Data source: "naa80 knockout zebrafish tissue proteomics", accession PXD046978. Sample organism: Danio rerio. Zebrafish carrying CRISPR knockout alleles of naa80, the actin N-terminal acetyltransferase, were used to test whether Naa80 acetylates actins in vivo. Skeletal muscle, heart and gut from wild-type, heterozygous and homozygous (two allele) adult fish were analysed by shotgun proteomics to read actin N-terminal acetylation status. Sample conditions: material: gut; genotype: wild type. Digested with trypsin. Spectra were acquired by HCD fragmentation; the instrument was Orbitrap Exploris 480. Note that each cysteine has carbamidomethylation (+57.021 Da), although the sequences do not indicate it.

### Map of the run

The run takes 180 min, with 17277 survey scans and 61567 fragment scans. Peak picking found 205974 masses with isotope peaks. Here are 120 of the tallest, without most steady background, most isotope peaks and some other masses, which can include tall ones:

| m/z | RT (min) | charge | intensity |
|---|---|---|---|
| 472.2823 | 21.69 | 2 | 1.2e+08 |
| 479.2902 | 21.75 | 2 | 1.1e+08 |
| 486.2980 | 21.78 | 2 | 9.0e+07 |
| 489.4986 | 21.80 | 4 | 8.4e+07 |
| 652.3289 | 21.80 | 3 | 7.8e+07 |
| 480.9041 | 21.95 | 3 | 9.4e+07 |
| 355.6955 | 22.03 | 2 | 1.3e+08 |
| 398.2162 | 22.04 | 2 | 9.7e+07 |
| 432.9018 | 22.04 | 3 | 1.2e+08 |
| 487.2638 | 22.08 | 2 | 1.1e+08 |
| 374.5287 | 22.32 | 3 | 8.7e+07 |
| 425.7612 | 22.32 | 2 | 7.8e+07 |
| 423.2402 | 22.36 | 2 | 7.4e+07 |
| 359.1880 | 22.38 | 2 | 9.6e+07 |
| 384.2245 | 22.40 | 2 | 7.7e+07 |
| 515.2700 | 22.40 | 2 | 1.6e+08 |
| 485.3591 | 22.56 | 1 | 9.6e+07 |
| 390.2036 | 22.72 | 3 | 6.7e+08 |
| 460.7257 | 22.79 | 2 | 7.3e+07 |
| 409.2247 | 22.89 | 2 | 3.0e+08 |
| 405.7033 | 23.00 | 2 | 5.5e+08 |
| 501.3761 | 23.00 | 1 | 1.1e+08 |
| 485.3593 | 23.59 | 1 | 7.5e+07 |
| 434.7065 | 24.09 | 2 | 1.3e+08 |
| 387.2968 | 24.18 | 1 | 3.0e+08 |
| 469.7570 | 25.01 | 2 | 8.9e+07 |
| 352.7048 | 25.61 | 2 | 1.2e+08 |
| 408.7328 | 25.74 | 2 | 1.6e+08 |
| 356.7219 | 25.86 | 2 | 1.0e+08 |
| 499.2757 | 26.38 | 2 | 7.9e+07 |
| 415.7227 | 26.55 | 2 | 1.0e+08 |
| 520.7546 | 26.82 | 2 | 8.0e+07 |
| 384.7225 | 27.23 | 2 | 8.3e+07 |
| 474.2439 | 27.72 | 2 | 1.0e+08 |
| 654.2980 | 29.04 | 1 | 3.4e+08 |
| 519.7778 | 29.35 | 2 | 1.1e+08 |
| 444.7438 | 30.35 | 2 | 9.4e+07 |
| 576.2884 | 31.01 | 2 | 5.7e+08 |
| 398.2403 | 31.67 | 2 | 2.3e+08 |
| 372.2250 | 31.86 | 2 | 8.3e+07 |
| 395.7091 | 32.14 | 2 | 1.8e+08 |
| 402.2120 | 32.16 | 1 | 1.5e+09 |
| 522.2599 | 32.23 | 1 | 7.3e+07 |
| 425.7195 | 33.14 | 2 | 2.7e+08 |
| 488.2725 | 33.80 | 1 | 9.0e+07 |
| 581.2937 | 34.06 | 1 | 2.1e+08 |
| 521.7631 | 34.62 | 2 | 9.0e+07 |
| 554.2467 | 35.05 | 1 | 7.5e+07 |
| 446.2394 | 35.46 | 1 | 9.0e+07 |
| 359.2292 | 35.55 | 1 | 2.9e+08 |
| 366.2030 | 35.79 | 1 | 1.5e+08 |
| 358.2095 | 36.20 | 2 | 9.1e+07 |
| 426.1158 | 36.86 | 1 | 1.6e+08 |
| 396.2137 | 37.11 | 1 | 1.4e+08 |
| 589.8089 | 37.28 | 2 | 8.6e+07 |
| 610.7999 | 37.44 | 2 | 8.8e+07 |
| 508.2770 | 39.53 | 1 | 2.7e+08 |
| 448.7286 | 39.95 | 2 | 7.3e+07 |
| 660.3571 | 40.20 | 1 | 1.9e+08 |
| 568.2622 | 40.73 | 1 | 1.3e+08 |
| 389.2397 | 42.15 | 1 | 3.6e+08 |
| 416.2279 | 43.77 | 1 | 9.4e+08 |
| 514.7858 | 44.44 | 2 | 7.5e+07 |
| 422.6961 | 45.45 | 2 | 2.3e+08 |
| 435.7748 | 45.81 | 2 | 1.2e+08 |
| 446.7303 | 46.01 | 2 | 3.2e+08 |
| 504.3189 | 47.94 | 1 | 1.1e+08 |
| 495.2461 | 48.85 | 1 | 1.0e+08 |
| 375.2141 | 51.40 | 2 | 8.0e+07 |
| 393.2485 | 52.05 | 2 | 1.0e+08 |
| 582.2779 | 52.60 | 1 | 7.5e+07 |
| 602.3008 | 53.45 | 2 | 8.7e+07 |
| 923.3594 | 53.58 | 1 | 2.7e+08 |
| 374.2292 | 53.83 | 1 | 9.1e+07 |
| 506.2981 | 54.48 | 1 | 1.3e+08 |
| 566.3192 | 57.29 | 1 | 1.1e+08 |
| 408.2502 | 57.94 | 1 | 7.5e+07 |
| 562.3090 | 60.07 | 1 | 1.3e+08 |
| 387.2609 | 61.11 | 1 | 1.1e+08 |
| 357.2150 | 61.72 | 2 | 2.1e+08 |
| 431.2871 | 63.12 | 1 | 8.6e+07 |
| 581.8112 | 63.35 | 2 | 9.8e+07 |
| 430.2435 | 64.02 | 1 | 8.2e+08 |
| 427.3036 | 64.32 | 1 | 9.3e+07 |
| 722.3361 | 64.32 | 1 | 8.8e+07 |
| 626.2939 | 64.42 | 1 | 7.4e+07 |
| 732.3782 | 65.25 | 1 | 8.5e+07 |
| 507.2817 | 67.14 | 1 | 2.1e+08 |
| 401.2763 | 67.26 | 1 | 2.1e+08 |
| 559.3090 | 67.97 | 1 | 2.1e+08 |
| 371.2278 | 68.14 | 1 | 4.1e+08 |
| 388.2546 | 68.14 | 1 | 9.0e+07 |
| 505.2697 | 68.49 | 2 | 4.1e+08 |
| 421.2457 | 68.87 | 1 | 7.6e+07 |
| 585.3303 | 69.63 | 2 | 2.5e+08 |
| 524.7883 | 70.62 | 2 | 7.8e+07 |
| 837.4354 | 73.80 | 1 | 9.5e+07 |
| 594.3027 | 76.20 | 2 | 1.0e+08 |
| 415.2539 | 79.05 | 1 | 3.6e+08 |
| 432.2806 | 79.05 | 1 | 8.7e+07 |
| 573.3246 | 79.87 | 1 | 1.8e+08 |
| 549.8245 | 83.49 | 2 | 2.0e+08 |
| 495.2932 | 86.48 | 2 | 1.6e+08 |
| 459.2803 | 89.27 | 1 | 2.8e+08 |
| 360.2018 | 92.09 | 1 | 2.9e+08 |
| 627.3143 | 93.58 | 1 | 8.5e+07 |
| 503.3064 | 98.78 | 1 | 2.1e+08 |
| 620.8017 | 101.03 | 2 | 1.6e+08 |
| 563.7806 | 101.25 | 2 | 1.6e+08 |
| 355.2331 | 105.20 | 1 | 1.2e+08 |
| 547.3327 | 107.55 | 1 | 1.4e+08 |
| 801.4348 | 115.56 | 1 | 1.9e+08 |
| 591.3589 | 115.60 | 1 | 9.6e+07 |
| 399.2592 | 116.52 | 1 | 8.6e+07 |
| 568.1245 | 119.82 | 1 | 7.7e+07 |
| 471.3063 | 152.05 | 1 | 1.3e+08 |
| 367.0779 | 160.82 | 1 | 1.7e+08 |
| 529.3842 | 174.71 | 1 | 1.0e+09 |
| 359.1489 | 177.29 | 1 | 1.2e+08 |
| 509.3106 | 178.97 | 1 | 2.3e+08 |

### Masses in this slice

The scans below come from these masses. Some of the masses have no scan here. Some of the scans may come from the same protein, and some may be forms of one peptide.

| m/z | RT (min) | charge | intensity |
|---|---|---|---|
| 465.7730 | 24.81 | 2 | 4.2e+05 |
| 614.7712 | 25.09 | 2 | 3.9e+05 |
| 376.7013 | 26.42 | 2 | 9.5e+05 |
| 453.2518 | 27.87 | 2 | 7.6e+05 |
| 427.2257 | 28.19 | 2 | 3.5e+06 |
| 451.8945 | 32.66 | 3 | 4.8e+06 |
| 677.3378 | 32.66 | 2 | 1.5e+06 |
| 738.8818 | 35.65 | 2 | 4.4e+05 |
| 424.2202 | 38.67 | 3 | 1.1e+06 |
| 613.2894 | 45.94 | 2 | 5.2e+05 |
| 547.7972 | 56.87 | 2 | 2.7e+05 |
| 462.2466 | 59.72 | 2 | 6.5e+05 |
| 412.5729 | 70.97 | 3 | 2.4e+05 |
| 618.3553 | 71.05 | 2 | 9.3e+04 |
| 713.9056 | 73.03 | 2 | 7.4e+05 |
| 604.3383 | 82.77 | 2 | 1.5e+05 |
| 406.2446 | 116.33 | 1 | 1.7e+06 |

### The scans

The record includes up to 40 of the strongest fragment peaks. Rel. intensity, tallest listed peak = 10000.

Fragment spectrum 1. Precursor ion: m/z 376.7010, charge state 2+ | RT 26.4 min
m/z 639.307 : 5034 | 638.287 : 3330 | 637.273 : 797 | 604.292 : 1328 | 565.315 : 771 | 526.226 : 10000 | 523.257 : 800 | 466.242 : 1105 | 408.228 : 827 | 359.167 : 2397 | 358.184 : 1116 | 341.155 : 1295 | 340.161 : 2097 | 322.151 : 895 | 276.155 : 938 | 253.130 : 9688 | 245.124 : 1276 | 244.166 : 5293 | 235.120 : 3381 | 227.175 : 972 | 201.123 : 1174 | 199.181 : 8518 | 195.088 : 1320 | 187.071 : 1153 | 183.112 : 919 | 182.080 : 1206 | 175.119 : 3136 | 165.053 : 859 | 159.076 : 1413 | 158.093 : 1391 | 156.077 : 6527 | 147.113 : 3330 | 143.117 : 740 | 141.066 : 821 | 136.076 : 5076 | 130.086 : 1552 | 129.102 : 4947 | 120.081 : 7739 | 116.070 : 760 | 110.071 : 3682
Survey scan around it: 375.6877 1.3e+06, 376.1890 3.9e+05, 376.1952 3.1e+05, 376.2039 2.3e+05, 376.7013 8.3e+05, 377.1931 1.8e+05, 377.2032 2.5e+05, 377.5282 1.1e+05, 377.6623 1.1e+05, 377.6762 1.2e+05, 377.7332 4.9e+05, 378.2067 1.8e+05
Explained peaks:
ion	m/z
y1	156.077
y2	253.130
y3	340.161
y5	526.226
y6	639.307
b2	227.175
y2-H2O	235.120
y3-H2O	322.151
a2	199.181
internal GE-CO	159.076
internal GE	187.071
imm H	110.071
Likeliest peptide: IIGESPH
Assignment confidence: 0.98
Protein: Vitellogenin 3, phosvitinless isoform X1 (vtg3, A0AC58GPD5)

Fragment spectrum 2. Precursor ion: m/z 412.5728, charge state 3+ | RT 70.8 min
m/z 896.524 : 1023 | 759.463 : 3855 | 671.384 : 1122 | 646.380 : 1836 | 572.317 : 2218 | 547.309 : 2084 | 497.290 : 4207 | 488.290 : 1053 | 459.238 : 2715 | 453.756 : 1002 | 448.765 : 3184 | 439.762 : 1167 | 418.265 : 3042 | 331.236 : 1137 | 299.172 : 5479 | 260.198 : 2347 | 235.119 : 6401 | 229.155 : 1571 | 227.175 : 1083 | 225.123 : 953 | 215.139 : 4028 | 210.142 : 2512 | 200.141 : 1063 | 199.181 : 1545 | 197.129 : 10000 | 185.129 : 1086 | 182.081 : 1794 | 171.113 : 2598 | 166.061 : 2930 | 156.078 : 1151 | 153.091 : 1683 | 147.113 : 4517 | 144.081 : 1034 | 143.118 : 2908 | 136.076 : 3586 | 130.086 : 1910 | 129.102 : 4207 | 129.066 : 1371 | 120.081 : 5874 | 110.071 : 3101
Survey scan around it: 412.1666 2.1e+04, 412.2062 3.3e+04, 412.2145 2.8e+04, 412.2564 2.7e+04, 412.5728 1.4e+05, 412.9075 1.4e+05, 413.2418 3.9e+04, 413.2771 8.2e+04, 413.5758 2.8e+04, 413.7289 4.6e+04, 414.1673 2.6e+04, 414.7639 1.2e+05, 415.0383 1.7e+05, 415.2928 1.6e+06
Explained peaks:
ion	m/z
y1	147.113
y2	260.198
y3	331.236
y4	418.265
y5	547.309
y6	646.380
y7	759.463
y8	896.524
y8++	448.765
y9++	497.290
y1-H2O	129.102
y1-NH3	130.086
y8-H2O++	439.762
y9-H2O++	488.290
b2-H2O	225.123
b4-H2O	459.238
b5-H2O	572.317
b6-H2O	671.384
a2	215.139
internal AL	185.129
internal PH	235.119
imm H	110.071
Likeliest peptide: ELPHLVESALK
Assignment confidence: 0.99
Protein: Vitellogenin 3, phosvitinless isoform X1 (vtg3, A0AC58GPD5)

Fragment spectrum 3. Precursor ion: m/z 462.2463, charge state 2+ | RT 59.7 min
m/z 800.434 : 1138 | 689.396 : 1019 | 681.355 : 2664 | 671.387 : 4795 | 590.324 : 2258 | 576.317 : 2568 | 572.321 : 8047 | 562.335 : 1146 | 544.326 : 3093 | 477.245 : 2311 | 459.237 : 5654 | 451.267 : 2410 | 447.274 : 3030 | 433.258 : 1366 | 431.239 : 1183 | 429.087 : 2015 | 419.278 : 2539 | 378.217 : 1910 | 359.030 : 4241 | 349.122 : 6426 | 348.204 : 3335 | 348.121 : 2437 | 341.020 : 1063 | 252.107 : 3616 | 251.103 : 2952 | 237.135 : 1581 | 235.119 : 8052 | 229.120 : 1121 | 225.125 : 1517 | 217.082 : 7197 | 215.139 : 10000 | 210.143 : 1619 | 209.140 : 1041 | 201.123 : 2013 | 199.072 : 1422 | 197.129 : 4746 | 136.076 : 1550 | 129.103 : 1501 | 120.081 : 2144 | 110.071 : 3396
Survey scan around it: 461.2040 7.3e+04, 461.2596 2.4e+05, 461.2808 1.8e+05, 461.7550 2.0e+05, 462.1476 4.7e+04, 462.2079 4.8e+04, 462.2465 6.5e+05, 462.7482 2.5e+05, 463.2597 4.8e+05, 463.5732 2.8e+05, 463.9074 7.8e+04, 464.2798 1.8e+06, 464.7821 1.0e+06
Explained peaks:
ion	m/z
y6	681.355
b4	477.245
b5	590.324
b6	689.396
y2-H2O	217.082
b2-H2O	225.125
b4-H2O	459.237
b5-H2O	572.321
b6-H2O	671.387
b7-H2O	800.434
a2	215.139
a5	562.335
internal VE-CO	201.123
internal VE	229.120
internal PH	235.119
internal LPH	348.204
internal PHLV	447.274
internal PHLVE	576.317
imm H	110.071
Likeliest peptide: ELPHLVES
Assignment confidence: 0.99
Protein: Vitellogenin 3, phosvitinless isoform X1 (vtg3, A0AC58GPD5)

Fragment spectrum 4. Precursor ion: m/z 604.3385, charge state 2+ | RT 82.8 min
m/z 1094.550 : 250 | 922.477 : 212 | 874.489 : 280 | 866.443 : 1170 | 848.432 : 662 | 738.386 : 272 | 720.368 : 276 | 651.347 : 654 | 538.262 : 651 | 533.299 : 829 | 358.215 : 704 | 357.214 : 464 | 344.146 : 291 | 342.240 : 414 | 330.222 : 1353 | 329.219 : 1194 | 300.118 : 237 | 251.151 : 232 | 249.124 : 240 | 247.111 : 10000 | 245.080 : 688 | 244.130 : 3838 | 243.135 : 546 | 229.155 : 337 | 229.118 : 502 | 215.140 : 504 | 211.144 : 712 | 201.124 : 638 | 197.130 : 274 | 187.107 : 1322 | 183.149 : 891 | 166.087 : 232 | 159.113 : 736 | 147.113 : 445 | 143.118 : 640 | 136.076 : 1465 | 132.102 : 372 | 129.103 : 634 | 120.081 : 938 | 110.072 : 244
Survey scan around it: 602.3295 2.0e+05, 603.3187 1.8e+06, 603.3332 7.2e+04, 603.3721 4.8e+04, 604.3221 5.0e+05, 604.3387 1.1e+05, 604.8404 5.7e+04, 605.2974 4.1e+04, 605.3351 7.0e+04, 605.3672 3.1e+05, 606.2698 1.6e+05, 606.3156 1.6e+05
Explained peaks:
ion	m/z
y1	132.102
y3	342.240
b2	251.151
b5	538.262
b6	651.347
b7	738.386
b8	866.443
b7-H2O	720.368
b8-H2O	848.432
imm H	110.072
Likeliest peptide: HLSAEISQPII
Assignment confidence: 0.90
Protein: Vitellogenin 3, phosvitinless isoform X1 (vtg3, A0AC58GPD5)

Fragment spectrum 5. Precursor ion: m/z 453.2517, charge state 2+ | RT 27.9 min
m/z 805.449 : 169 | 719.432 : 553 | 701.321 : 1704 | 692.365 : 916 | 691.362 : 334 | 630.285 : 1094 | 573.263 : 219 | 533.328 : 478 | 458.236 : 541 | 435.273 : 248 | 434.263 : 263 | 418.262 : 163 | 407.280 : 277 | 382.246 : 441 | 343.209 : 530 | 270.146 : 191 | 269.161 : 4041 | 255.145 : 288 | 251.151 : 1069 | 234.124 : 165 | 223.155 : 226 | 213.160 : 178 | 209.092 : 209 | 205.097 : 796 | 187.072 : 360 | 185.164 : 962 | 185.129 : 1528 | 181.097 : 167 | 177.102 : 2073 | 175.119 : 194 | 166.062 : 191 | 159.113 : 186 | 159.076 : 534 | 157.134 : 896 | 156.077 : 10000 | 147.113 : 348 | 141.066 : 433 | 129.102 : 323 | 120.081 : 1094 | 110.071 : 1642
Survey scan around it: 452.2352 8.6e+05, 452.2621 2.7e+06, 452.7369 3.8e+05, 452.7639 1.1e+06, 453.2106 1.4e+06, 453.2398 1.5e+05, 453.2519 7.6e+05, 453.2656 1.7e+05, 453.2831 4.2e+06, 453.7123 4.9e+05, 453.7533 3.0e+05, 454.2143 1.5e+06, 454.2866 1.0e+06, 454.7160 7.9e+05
Explained peaks:
ion	m/z
y1	147.113
y4	434.263
y5	533.328
y7	719.432
b2	187.072
y1-H2O	129.102
a2	159.076
Likeliest peptide: GESVVSTVK
Assignment confidence: 0.90
Protein: Vitellogenin 3, phosvitinless isoform X1 (vtg3, A0AC58GPD5)

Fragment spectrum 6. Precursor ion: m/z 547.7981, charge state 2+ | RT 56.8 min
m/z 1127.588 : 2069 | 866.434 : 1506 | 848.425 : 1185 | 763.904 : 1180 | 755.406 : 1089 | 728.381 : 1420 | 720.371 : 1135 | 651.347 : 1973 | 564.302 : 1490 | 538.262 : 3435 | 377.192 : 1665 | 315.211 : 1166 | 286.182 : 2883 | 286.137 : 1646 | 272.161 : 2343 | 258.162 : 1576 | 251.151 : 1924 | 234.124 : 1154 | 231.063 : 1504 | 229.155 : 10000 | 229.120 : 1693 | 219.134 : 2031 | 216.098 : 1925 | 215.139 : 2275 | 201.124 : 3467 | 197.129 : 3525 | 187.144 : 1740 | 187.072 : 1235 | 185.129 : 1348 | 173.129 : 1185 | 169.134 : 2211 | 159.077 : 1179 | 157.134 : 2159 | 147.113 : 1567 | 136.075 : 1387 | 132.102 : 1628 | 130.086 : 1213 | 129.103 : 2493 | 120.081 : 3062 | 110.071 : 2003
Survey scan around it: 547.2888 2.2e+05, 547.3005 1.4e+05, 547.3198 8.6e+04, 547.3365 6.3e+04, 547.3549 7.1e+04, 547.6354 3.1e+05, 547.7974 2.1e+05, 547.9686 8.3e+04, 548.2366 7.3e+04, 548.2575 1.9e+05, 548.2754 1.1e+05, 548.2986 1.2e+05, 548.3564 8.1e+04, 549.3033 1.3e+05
Compared with scan 4, the neutral mass is about 113.08 Da lighter. Shared peaks include scan 4's b2, b5, b6, b8 and y1. Shifted by that mass: that scan's y3 to 229.155 (y2 here).
Explained peaks:
ion	m/z
y1	132.102
y2	229.155
b2	251.151
b5	538.262
b6	651.347
b8	866.434
b7-H2O	720.371
b8-H2O	848.425
internal LSA	272.161
imm H	110.071
Likeliest peptide: HLSAEISQPI
Assignment confidence: 0.99
Protein: Vitellogenin 3, phosvitinless isoform X1 (vtg3, A0AC58GPD5)

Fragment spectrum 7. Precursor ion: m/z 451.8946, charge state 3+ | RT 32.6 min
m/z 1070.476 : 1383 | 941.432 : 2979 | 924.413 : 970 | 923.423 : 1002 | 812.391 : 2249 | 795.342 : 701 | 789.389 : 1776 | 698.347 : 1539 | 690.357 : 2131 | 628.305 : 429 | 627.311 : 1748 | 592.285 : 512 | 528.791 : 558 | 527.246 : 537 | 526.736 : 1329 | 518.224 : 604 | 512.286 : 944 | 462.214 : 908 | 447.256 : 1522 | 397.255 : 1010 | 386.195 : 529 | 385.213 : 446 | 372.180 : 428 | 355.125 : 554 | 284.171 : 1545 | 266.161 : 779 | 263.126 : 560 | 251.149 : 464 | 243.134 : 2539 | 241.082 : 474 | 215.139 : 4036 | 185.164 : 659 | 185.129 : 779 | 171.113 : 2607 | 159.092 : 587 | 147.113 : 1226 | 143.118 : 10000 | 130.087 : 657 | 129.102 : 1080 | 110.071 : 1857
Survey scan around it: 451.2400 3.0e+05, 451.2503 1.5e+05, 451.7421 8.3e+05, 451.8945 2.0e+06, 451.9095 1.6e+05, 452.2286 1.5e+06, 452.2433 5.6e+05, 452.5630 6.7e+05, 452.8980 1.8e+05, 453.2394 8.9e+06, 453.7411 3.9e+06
Explained peaks:
ion	m/z
y1	147.113
y2	284.171
y3	397.255
y4	512.286
y5	627.311
y6	698.347
y7	812.391
y8	941.432
y9	1070.476
y10++	592.285
b2	171.113
y1-H2O	129.102
y1-NH3	130.087
y2-H2O	266.161
y8-H2O	923.423
y8-NH3	924.413
y8-H2O++	462.214
y9-H2O++	526.736
a2	143.118
internal LE-CO	215.139
internal LE	243.134
internal LH	251.149
internal LEE	372.180
imm H	110.071
Likeliest peptide: AVLEENADDLHK
Assignment confidence: 0.99
Protein: Lysoplasmalogenase isoform X1 (tmem86b, A0AC58IZM4)

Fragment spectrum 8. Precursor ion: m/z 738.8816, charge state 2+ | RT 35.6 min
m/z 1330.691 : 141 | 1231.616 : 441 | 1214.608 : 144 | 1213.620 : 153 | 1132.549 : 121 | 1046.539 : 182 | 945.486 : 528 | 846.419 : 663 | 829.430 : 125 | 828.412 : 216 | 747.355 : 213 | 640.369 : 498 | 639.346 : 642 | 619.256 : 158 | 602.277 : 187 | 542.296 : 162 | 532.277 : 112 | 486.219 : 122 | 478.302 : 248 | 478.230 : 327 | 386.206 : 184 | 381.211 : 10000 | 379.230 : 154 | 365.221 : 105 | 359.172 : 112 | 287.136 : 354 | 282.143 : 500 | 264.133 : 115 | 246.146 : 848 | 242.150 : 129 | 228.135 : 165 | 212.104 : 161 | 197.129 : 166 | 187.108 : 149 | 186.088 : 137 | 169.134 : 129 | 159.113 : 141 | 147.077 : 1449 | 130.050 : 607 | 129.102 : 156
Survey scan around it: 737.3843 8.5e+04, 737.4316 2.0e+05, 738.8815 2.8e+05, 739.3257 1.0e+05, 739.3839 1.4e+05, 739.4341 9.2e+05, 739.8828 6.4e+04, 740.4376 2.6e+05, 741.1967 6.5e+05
Explained peaks:
ion	m/z
y1	147.077
y2	246.146
y5	532.277
b2	187.108
b6	619.256
b7	747.355
b8	846.419
b9	945.486
b10	1046.539
b12	1231.616
b13	1330.691
y1-NH3	130.050
y2-H2O	228.135
b5-H2O	486.219
b8-H2O	828.412
b12-H2O	1213.620
b12-NH3	1214.608
a2	159.113
internal TGQ	287.136
internal VTGQ	386.206
Likeliest peptide: VSDTTDKVVTGQVQ
Assignment confidence: 0.99
Protein: Vitellogenin 3, phosvitinless isoform X1 (vtg3, A0AC58GPD5)

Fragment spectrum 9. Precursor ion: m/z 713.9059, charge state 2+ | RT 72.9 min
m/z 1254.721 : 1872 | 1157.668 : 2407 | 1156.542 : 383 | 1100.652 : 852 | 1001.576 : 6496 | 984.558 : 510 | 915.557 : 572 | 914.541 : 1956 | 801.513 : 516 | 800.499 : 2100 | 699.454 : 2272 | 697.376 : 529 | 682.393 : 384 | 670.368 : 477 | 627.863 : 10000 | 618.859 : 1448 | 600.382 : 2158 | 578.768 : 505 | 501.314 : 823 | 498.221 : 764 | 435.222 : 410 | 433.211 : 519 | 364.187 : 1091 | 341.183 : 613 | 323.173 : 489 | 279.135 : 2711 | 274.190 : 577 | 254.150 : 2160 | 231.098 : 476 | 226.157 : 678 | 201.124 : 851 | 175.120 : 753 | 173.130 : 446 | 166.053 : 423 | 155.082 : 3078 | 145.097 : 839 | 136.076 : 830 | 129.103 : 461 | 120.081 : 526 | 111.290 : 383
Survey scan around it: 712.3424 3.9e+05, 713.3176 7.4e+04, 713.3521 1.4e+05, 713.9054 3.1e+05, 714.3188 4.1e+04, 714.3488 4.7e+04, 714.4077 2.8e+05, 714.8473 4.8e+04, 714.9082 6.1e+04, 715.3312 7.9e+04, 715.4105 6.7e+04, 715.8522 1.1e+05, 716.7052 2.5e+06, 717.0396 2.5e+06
Explained peaks:
ion	m/z
y1	175.120
y2	274.190
y4	501.314
y5	600.382
y6	699.454
y7	800.499
y8	914.541
y9	1001.576
y10	1100.652
y11	1157.668
y12	1254.721
y12++	627.863
y9-NH3	984.558
y12-H2O++	618.859
b2-H2O	155.082
a2	145.097
internal TV-CO	173.130
internal TV	201.124
internal PGV	254.150
internal PGVS	341.183
Likeliest peptide: TAPGVSNTVVNIVR
Assignment confidence: 0.99
Protein: Vitellogenin 3, phosvitinless isoform X1 (vtg3, A0AC58GPD5)

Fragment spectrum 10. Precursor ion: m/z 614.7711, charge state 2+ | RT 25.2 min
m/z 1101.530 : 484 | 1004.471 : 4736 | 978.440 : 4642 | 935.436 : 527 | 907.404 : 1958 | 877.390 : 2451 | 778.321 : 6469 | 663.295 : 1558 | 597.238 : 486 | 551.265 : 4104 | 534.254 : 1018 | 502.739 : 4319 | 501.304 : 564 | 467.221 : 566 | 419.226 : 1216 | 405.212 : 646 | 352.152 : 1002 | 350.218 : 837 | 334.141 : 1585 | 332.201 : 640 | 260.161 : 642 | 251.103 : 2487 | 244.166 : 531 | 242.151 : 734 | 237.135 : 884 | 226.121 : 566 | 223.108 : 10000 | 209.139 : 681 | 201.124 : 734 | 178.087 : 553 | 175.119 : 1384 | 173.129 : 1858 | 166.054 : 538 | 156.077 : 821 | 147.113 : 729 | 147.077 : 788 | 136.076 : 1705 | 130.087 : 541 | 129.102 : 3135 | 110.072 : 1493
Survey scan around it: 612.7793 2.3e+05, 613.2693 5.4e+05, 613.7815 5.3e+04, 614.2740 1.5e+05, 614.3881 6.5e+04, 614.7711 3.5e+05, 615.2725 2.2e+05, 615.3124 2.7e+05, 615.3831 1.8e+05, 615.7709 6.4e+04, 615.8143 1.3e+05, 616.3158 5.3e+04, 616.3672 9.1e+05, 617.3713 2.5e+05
Explained peaks:
ion	m/z
y1	147.113
y4	419.226
y5	534.254
y6	663.295
y7	778.321
y8	877.390
y9	978.440
b2	251.103
b3	352.152
y1-H2O	129.102
y1-NH3	130.087
y2-NH3	201.124
b3-H2O	334.141
a2	223.108
imm Y	136.076
Likeliest peptide: SYTVDEDSNAK
Assignment confidence: 0.99
Protein: Vitellogenin 3, phosvitinless isoform X1 (vtg3, A0AC58GPD5)

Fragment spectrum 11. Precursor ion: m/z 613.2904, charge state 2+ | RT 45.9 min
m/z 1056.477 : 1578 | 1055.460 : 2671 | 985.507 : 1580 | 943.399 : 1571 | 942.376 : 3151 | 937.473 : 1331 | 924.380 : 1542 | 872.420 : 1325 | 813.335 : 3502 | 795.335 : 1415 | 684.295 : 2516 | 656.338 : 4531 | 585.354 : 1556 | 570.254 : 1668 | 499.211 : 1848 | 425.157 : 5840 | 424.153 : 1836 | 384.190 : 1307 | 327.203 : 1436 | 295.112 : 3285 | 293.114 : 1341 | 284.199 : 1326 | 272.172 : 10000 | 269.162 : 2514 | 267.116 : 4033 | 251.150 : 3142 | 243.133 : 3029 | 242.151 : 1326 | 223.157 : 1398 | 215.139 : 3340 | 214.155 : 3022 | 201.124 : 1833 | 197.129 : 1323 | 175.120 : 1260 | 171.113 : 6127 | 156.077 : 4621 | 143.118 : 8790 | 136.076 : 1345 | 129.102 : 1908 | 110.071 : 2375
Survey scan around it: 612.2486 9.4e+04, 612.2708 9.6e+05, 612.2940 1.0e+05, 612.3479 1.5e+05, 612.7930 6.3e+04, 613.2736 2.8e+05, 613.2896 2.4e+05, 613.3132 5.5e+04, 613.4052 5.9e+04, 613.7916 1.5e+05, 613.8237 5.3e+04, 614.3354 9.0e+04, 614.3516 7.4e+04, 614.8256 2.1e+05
Against scan 7, the neutral mass is about 128.10 Da lighter. Recurring here: that scan's b2. Shifted by that mass: that scan's y2 to 156.077 (y1 here), y3 to 269.162 (y2 here), y4 to 384.190 (y3 here), y5 to 499.211 (y4 here), y6 to 570.254 (y5 here).
Explained peaks:
ion	m/z
y1	156.077
y2	269.162
y3	384.190
y4	499.211
y5	570.254
y6	684.295
y7	813.335
y8	942.376
y9	1055.460
b2	171.113
b3	284.199
y2-H2O	251.150
y7-H2O	795.335
y8-H2O	924.380
a2	143.118
internal LE-CO	215.139
internal LE	243.133
imm H	110.071
Likeliest peptide: AVLEENADDLH
Assignment confidence: 0.99
Protein: Lysoplasmalogenase isoform X1 (tmem86b, A0AC58IZM4)

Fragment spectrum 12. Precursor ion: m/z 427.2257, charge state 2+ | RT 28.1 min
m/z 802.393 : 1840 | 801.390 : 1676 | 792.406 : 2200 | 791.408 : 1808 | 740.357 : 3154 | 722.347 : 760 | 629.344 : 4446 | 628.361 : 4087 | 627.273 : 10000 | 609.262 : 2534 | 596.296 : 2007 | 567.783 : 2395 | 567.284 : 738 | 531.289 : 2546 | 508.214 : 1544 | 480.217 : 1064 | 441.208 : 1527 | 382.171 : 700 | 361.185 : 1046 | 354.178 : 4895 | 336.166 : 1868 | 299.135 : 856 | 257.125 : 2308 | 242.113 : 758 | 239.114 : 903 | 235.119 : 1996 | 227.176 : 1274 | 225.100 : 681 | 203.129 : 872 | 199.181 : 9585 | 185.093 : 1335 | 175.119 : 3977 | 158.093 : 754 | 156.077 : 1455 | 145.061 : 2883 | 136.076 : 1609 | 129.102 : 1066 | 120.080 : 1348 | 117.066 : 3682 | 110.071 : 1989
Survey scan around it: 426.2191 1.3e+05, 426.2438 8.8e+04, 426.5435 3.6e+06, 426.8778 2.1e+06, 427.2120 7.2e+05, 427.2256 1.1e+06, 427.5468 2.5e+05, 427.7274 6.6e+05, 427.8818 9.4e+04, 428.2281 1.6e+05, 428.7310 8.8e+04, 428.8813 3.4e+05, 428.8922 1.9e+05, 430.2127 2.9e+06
Relative to scan 1, this peptide measures about 101.05 Da heavier. Recurring here: scan 1's b2. Shifted by that mass: scan 1's y1 to 257.125 (y2 here), y2 to 354.178 (y3 here), y3 to 441.208 (y4 here), y5 to 627.273 (y6 here), y6 to 740.357 (y7 here).
Explained peaks:
ion	m/z
y2	257.125
y3	354.178
y4	441.208
y6	627.273
y7	740.357
b2	227.176
y2-H2O	239.114
y3-H2O	336.166
y6-H2O	609.262
y7-H2O	722.347
a2	199.181
internal SP	185.093
internal PH	235.119
imm H	110.071
Likeliest peptide: IIGESPHT
Assignment confidence: 0.99
Protein: Vitellogenin 3, phosvitinless isoform X1 (vtg3, A0AC58GPD5)

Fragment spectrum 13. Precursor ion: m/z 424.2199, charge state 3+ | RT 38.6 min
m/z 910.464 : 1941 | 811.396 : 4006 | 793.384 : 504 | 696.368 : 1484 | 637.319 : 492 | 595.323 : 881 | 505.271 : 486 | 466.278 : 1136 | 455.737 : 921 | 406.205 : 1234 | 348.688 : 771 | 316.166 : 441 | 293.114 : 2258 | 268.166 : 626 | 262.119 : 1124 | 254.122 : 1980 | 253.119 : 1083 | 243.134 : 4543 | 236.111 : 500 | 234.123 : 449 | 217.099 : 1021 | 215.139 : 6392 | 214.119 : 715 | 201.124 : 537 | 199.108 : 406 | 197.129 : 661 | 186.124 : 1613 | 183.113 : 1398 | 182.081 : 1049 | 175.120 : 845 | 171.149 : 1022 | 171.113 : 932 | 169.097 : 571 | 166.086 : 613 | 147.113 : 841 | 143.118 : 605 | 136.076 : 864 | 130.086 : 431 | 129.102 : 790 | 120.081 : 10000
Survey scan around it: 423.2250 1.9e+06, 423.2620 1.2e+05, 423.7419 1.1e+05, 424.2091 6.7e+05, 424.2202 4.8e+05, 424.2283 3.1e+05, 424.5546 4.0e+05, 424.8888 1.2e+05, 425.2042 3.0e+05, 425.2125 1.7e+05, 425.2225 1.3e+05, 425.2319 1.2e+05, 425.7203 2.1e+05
Explained peaks:
ion	m/z
y1	175.120
y3	466.278
y4	595.323
y5	696.368
y5++	348.688
y6	811.396
y6++	406.205
y7	910.464
y7++	455.737
y8++	505.271
b2	262.119
y6-H2O	793.384
a2	234.123
internal NV-CO	186.124
internal NV	214.119
internal EY	293.114
imm F	120.081
imm Y	136.076
Likeliest peptide: FNVVDTEYKR
Assignment confidence: 0.99
Protein: Lysoplasmalogenase isoform X1 (tmem86b, A0AC58IZM4)

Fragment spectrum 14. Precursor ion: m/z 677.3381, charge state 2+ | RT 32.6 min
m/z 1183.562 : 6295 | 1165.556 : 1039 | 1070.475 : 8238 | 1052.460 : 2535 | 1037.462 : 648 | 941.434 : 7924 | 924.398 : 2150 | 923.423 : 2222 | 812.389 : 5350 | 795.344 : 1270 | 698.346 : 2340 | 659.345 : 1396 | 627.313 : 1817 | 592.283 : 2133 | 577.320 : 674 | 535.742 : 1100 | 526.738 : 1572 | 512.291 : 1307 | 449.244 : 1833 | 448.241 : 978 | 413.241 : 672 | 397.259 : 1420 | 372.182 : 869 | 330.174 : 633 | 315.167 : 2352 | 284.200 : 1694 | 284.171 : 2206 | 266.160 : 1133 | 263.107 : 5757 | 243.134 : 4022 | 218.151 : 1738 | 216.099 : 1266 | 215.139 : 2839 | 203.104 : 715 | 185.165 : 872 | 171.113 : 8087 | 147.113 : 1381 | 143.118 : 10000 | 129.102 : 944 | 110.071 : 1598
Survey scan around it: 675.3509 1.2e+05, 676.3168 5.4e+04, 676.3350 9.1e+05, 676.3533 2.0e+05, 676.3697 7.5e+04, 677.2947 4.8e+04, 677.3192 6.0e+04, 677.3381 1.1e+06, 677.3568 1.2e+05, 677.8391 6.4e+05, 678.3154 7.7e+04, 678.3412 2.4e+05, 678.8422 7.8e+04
The same neutral mass as scan 7, in a different charge state and at about the same time. The peaks in common include that scan's y3, y4, y5, y6, y7, y8, y9 and y10++.
Explained peaks:
ion	m/z
y1	147.113
y2	284.171
y3	397.259
y4	512.291
y5	627.313
y6	698.346
y7	812.389
y8	941.434
y9	1070.475
y9++	535.742
y10	1183.562
y10++	592.283
b2	171.113
b3	284.200
b4	413.241
y1-H2O	129.102
y2-H2O	266.160
y8-H2O	923.423
y8-NH3	924.398
y9-H2O	1052.460
y9-H2O++	526.738
y10-H2O	1165.556
a2	143.118
internal LE-CO	215.139
internal LE	243.134
imm H	110.071
Likeliest peptide: AVLEENADDLHK
Assignment confidence: 0.99
Protein: Lysoplasmalogenase isoform X1 (tmem86b, A0AC58IZM4)

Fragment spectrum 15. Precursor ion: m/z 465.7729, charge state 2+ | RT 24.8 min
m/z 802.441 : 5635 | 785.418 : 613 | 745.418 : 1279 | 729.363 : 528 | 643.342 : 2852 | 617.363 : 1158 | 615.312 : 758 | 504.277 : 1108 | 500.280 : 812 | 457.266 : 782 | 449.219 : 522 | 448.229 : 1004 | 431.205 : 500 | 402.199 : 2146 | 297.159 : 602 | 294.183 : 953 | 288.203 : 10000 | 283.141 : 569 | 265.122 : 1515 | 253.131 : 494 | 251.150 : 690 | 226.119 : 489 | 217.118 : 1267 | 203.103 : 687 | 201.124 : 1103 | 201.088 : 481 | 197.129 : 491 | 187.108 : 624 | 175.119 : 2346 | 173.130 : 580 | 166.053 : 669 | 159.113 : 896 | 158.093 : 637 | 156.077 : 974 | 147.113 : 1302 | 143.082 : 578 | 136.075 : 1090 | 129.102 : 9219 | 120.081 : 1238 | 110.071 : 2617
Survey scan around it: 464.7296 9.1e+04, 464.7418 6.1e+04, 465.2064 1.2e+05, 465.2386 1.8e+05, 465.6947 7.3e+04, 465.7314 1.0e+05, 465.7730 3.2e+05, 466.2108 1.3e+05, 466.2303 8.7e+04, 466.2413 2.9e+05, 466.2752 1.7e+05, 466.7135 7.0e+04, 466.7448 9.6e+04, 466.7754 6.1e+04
Explained peaks:
ion	m/z
y1	175.119
y2	288.203
y4	504.277
y5	617.363
y6	745.418
y7	802.441
b6	643.342
y1-NH3	158.093
y7-NH3	785.418
b3-NH3	297.159
Likeliest peptide: KGQITDIR
Assignment confidence: 0.99
Protein: Vitellogenin 3, phosvitinless isoform X1 (vtg3, A0AC58GPD5)

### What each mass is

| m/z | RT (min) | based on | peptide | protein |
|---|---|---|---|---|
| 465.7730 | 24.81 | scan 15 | KGQITDIR | vtg3 |
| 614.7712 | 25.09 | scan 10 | SYTVDEDSNAK | vtg3 |
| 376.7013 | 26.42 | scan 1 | IIGESPH | vtg3 |
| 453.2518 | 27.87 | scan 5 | GESVVSTVK | vtg3 |
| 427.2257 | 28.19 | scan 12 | IIGESPHT | vtg3 |
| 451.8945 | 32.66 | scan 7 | AVLEENADDLHK | tmem86b |
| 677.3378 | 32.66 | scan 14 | AVLEENADDLHK | tmem86b |
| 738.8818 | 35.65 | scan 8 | VSDTTDKVVTGQVQ | vtg3 |
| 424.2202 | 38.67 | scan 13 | FNVVDTEYKR | tmem86b |
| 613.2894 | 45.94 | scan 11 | AVLEENADDLH | tmem86b |
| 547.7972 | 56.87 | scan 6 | HLSAEISQPI | vtg3 |
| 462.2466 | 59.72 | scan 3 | ELPHLVES | vtg3 |
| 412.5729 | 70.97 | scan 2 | ELPHLVESALK | vtg3 |
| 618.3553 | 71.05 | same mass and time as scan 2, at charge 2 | ELPHLVESALK | vtg3 |
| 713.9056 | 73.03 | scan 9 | TAPGVSNTVVNIVR | vtg3 |
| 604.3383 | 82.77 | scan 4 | HLSAEISQPII | vtg3 |
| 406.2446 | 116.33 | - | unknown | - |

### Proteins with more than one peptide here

- Scans 1, 2, 3, 4, 5, 6, 8, 9, 10, 12 and 15: 11 peptides of Vitellogenin 3, phosvitinless isoform X1 (vtg3, A0AC58GPD5). These scans cover residues 55-65, 72-79, 110-120, 125-146, 177-187, 223-231 and 279-292 of its 1265 residues.
- Scans 7, 11, 13 and 14: 3 peptides of Lysoplasmalogenase isoform X1 (tmem86b, A0AC58IZM4). These scans cover residues 204-213 and 234-245 of its 249 residues.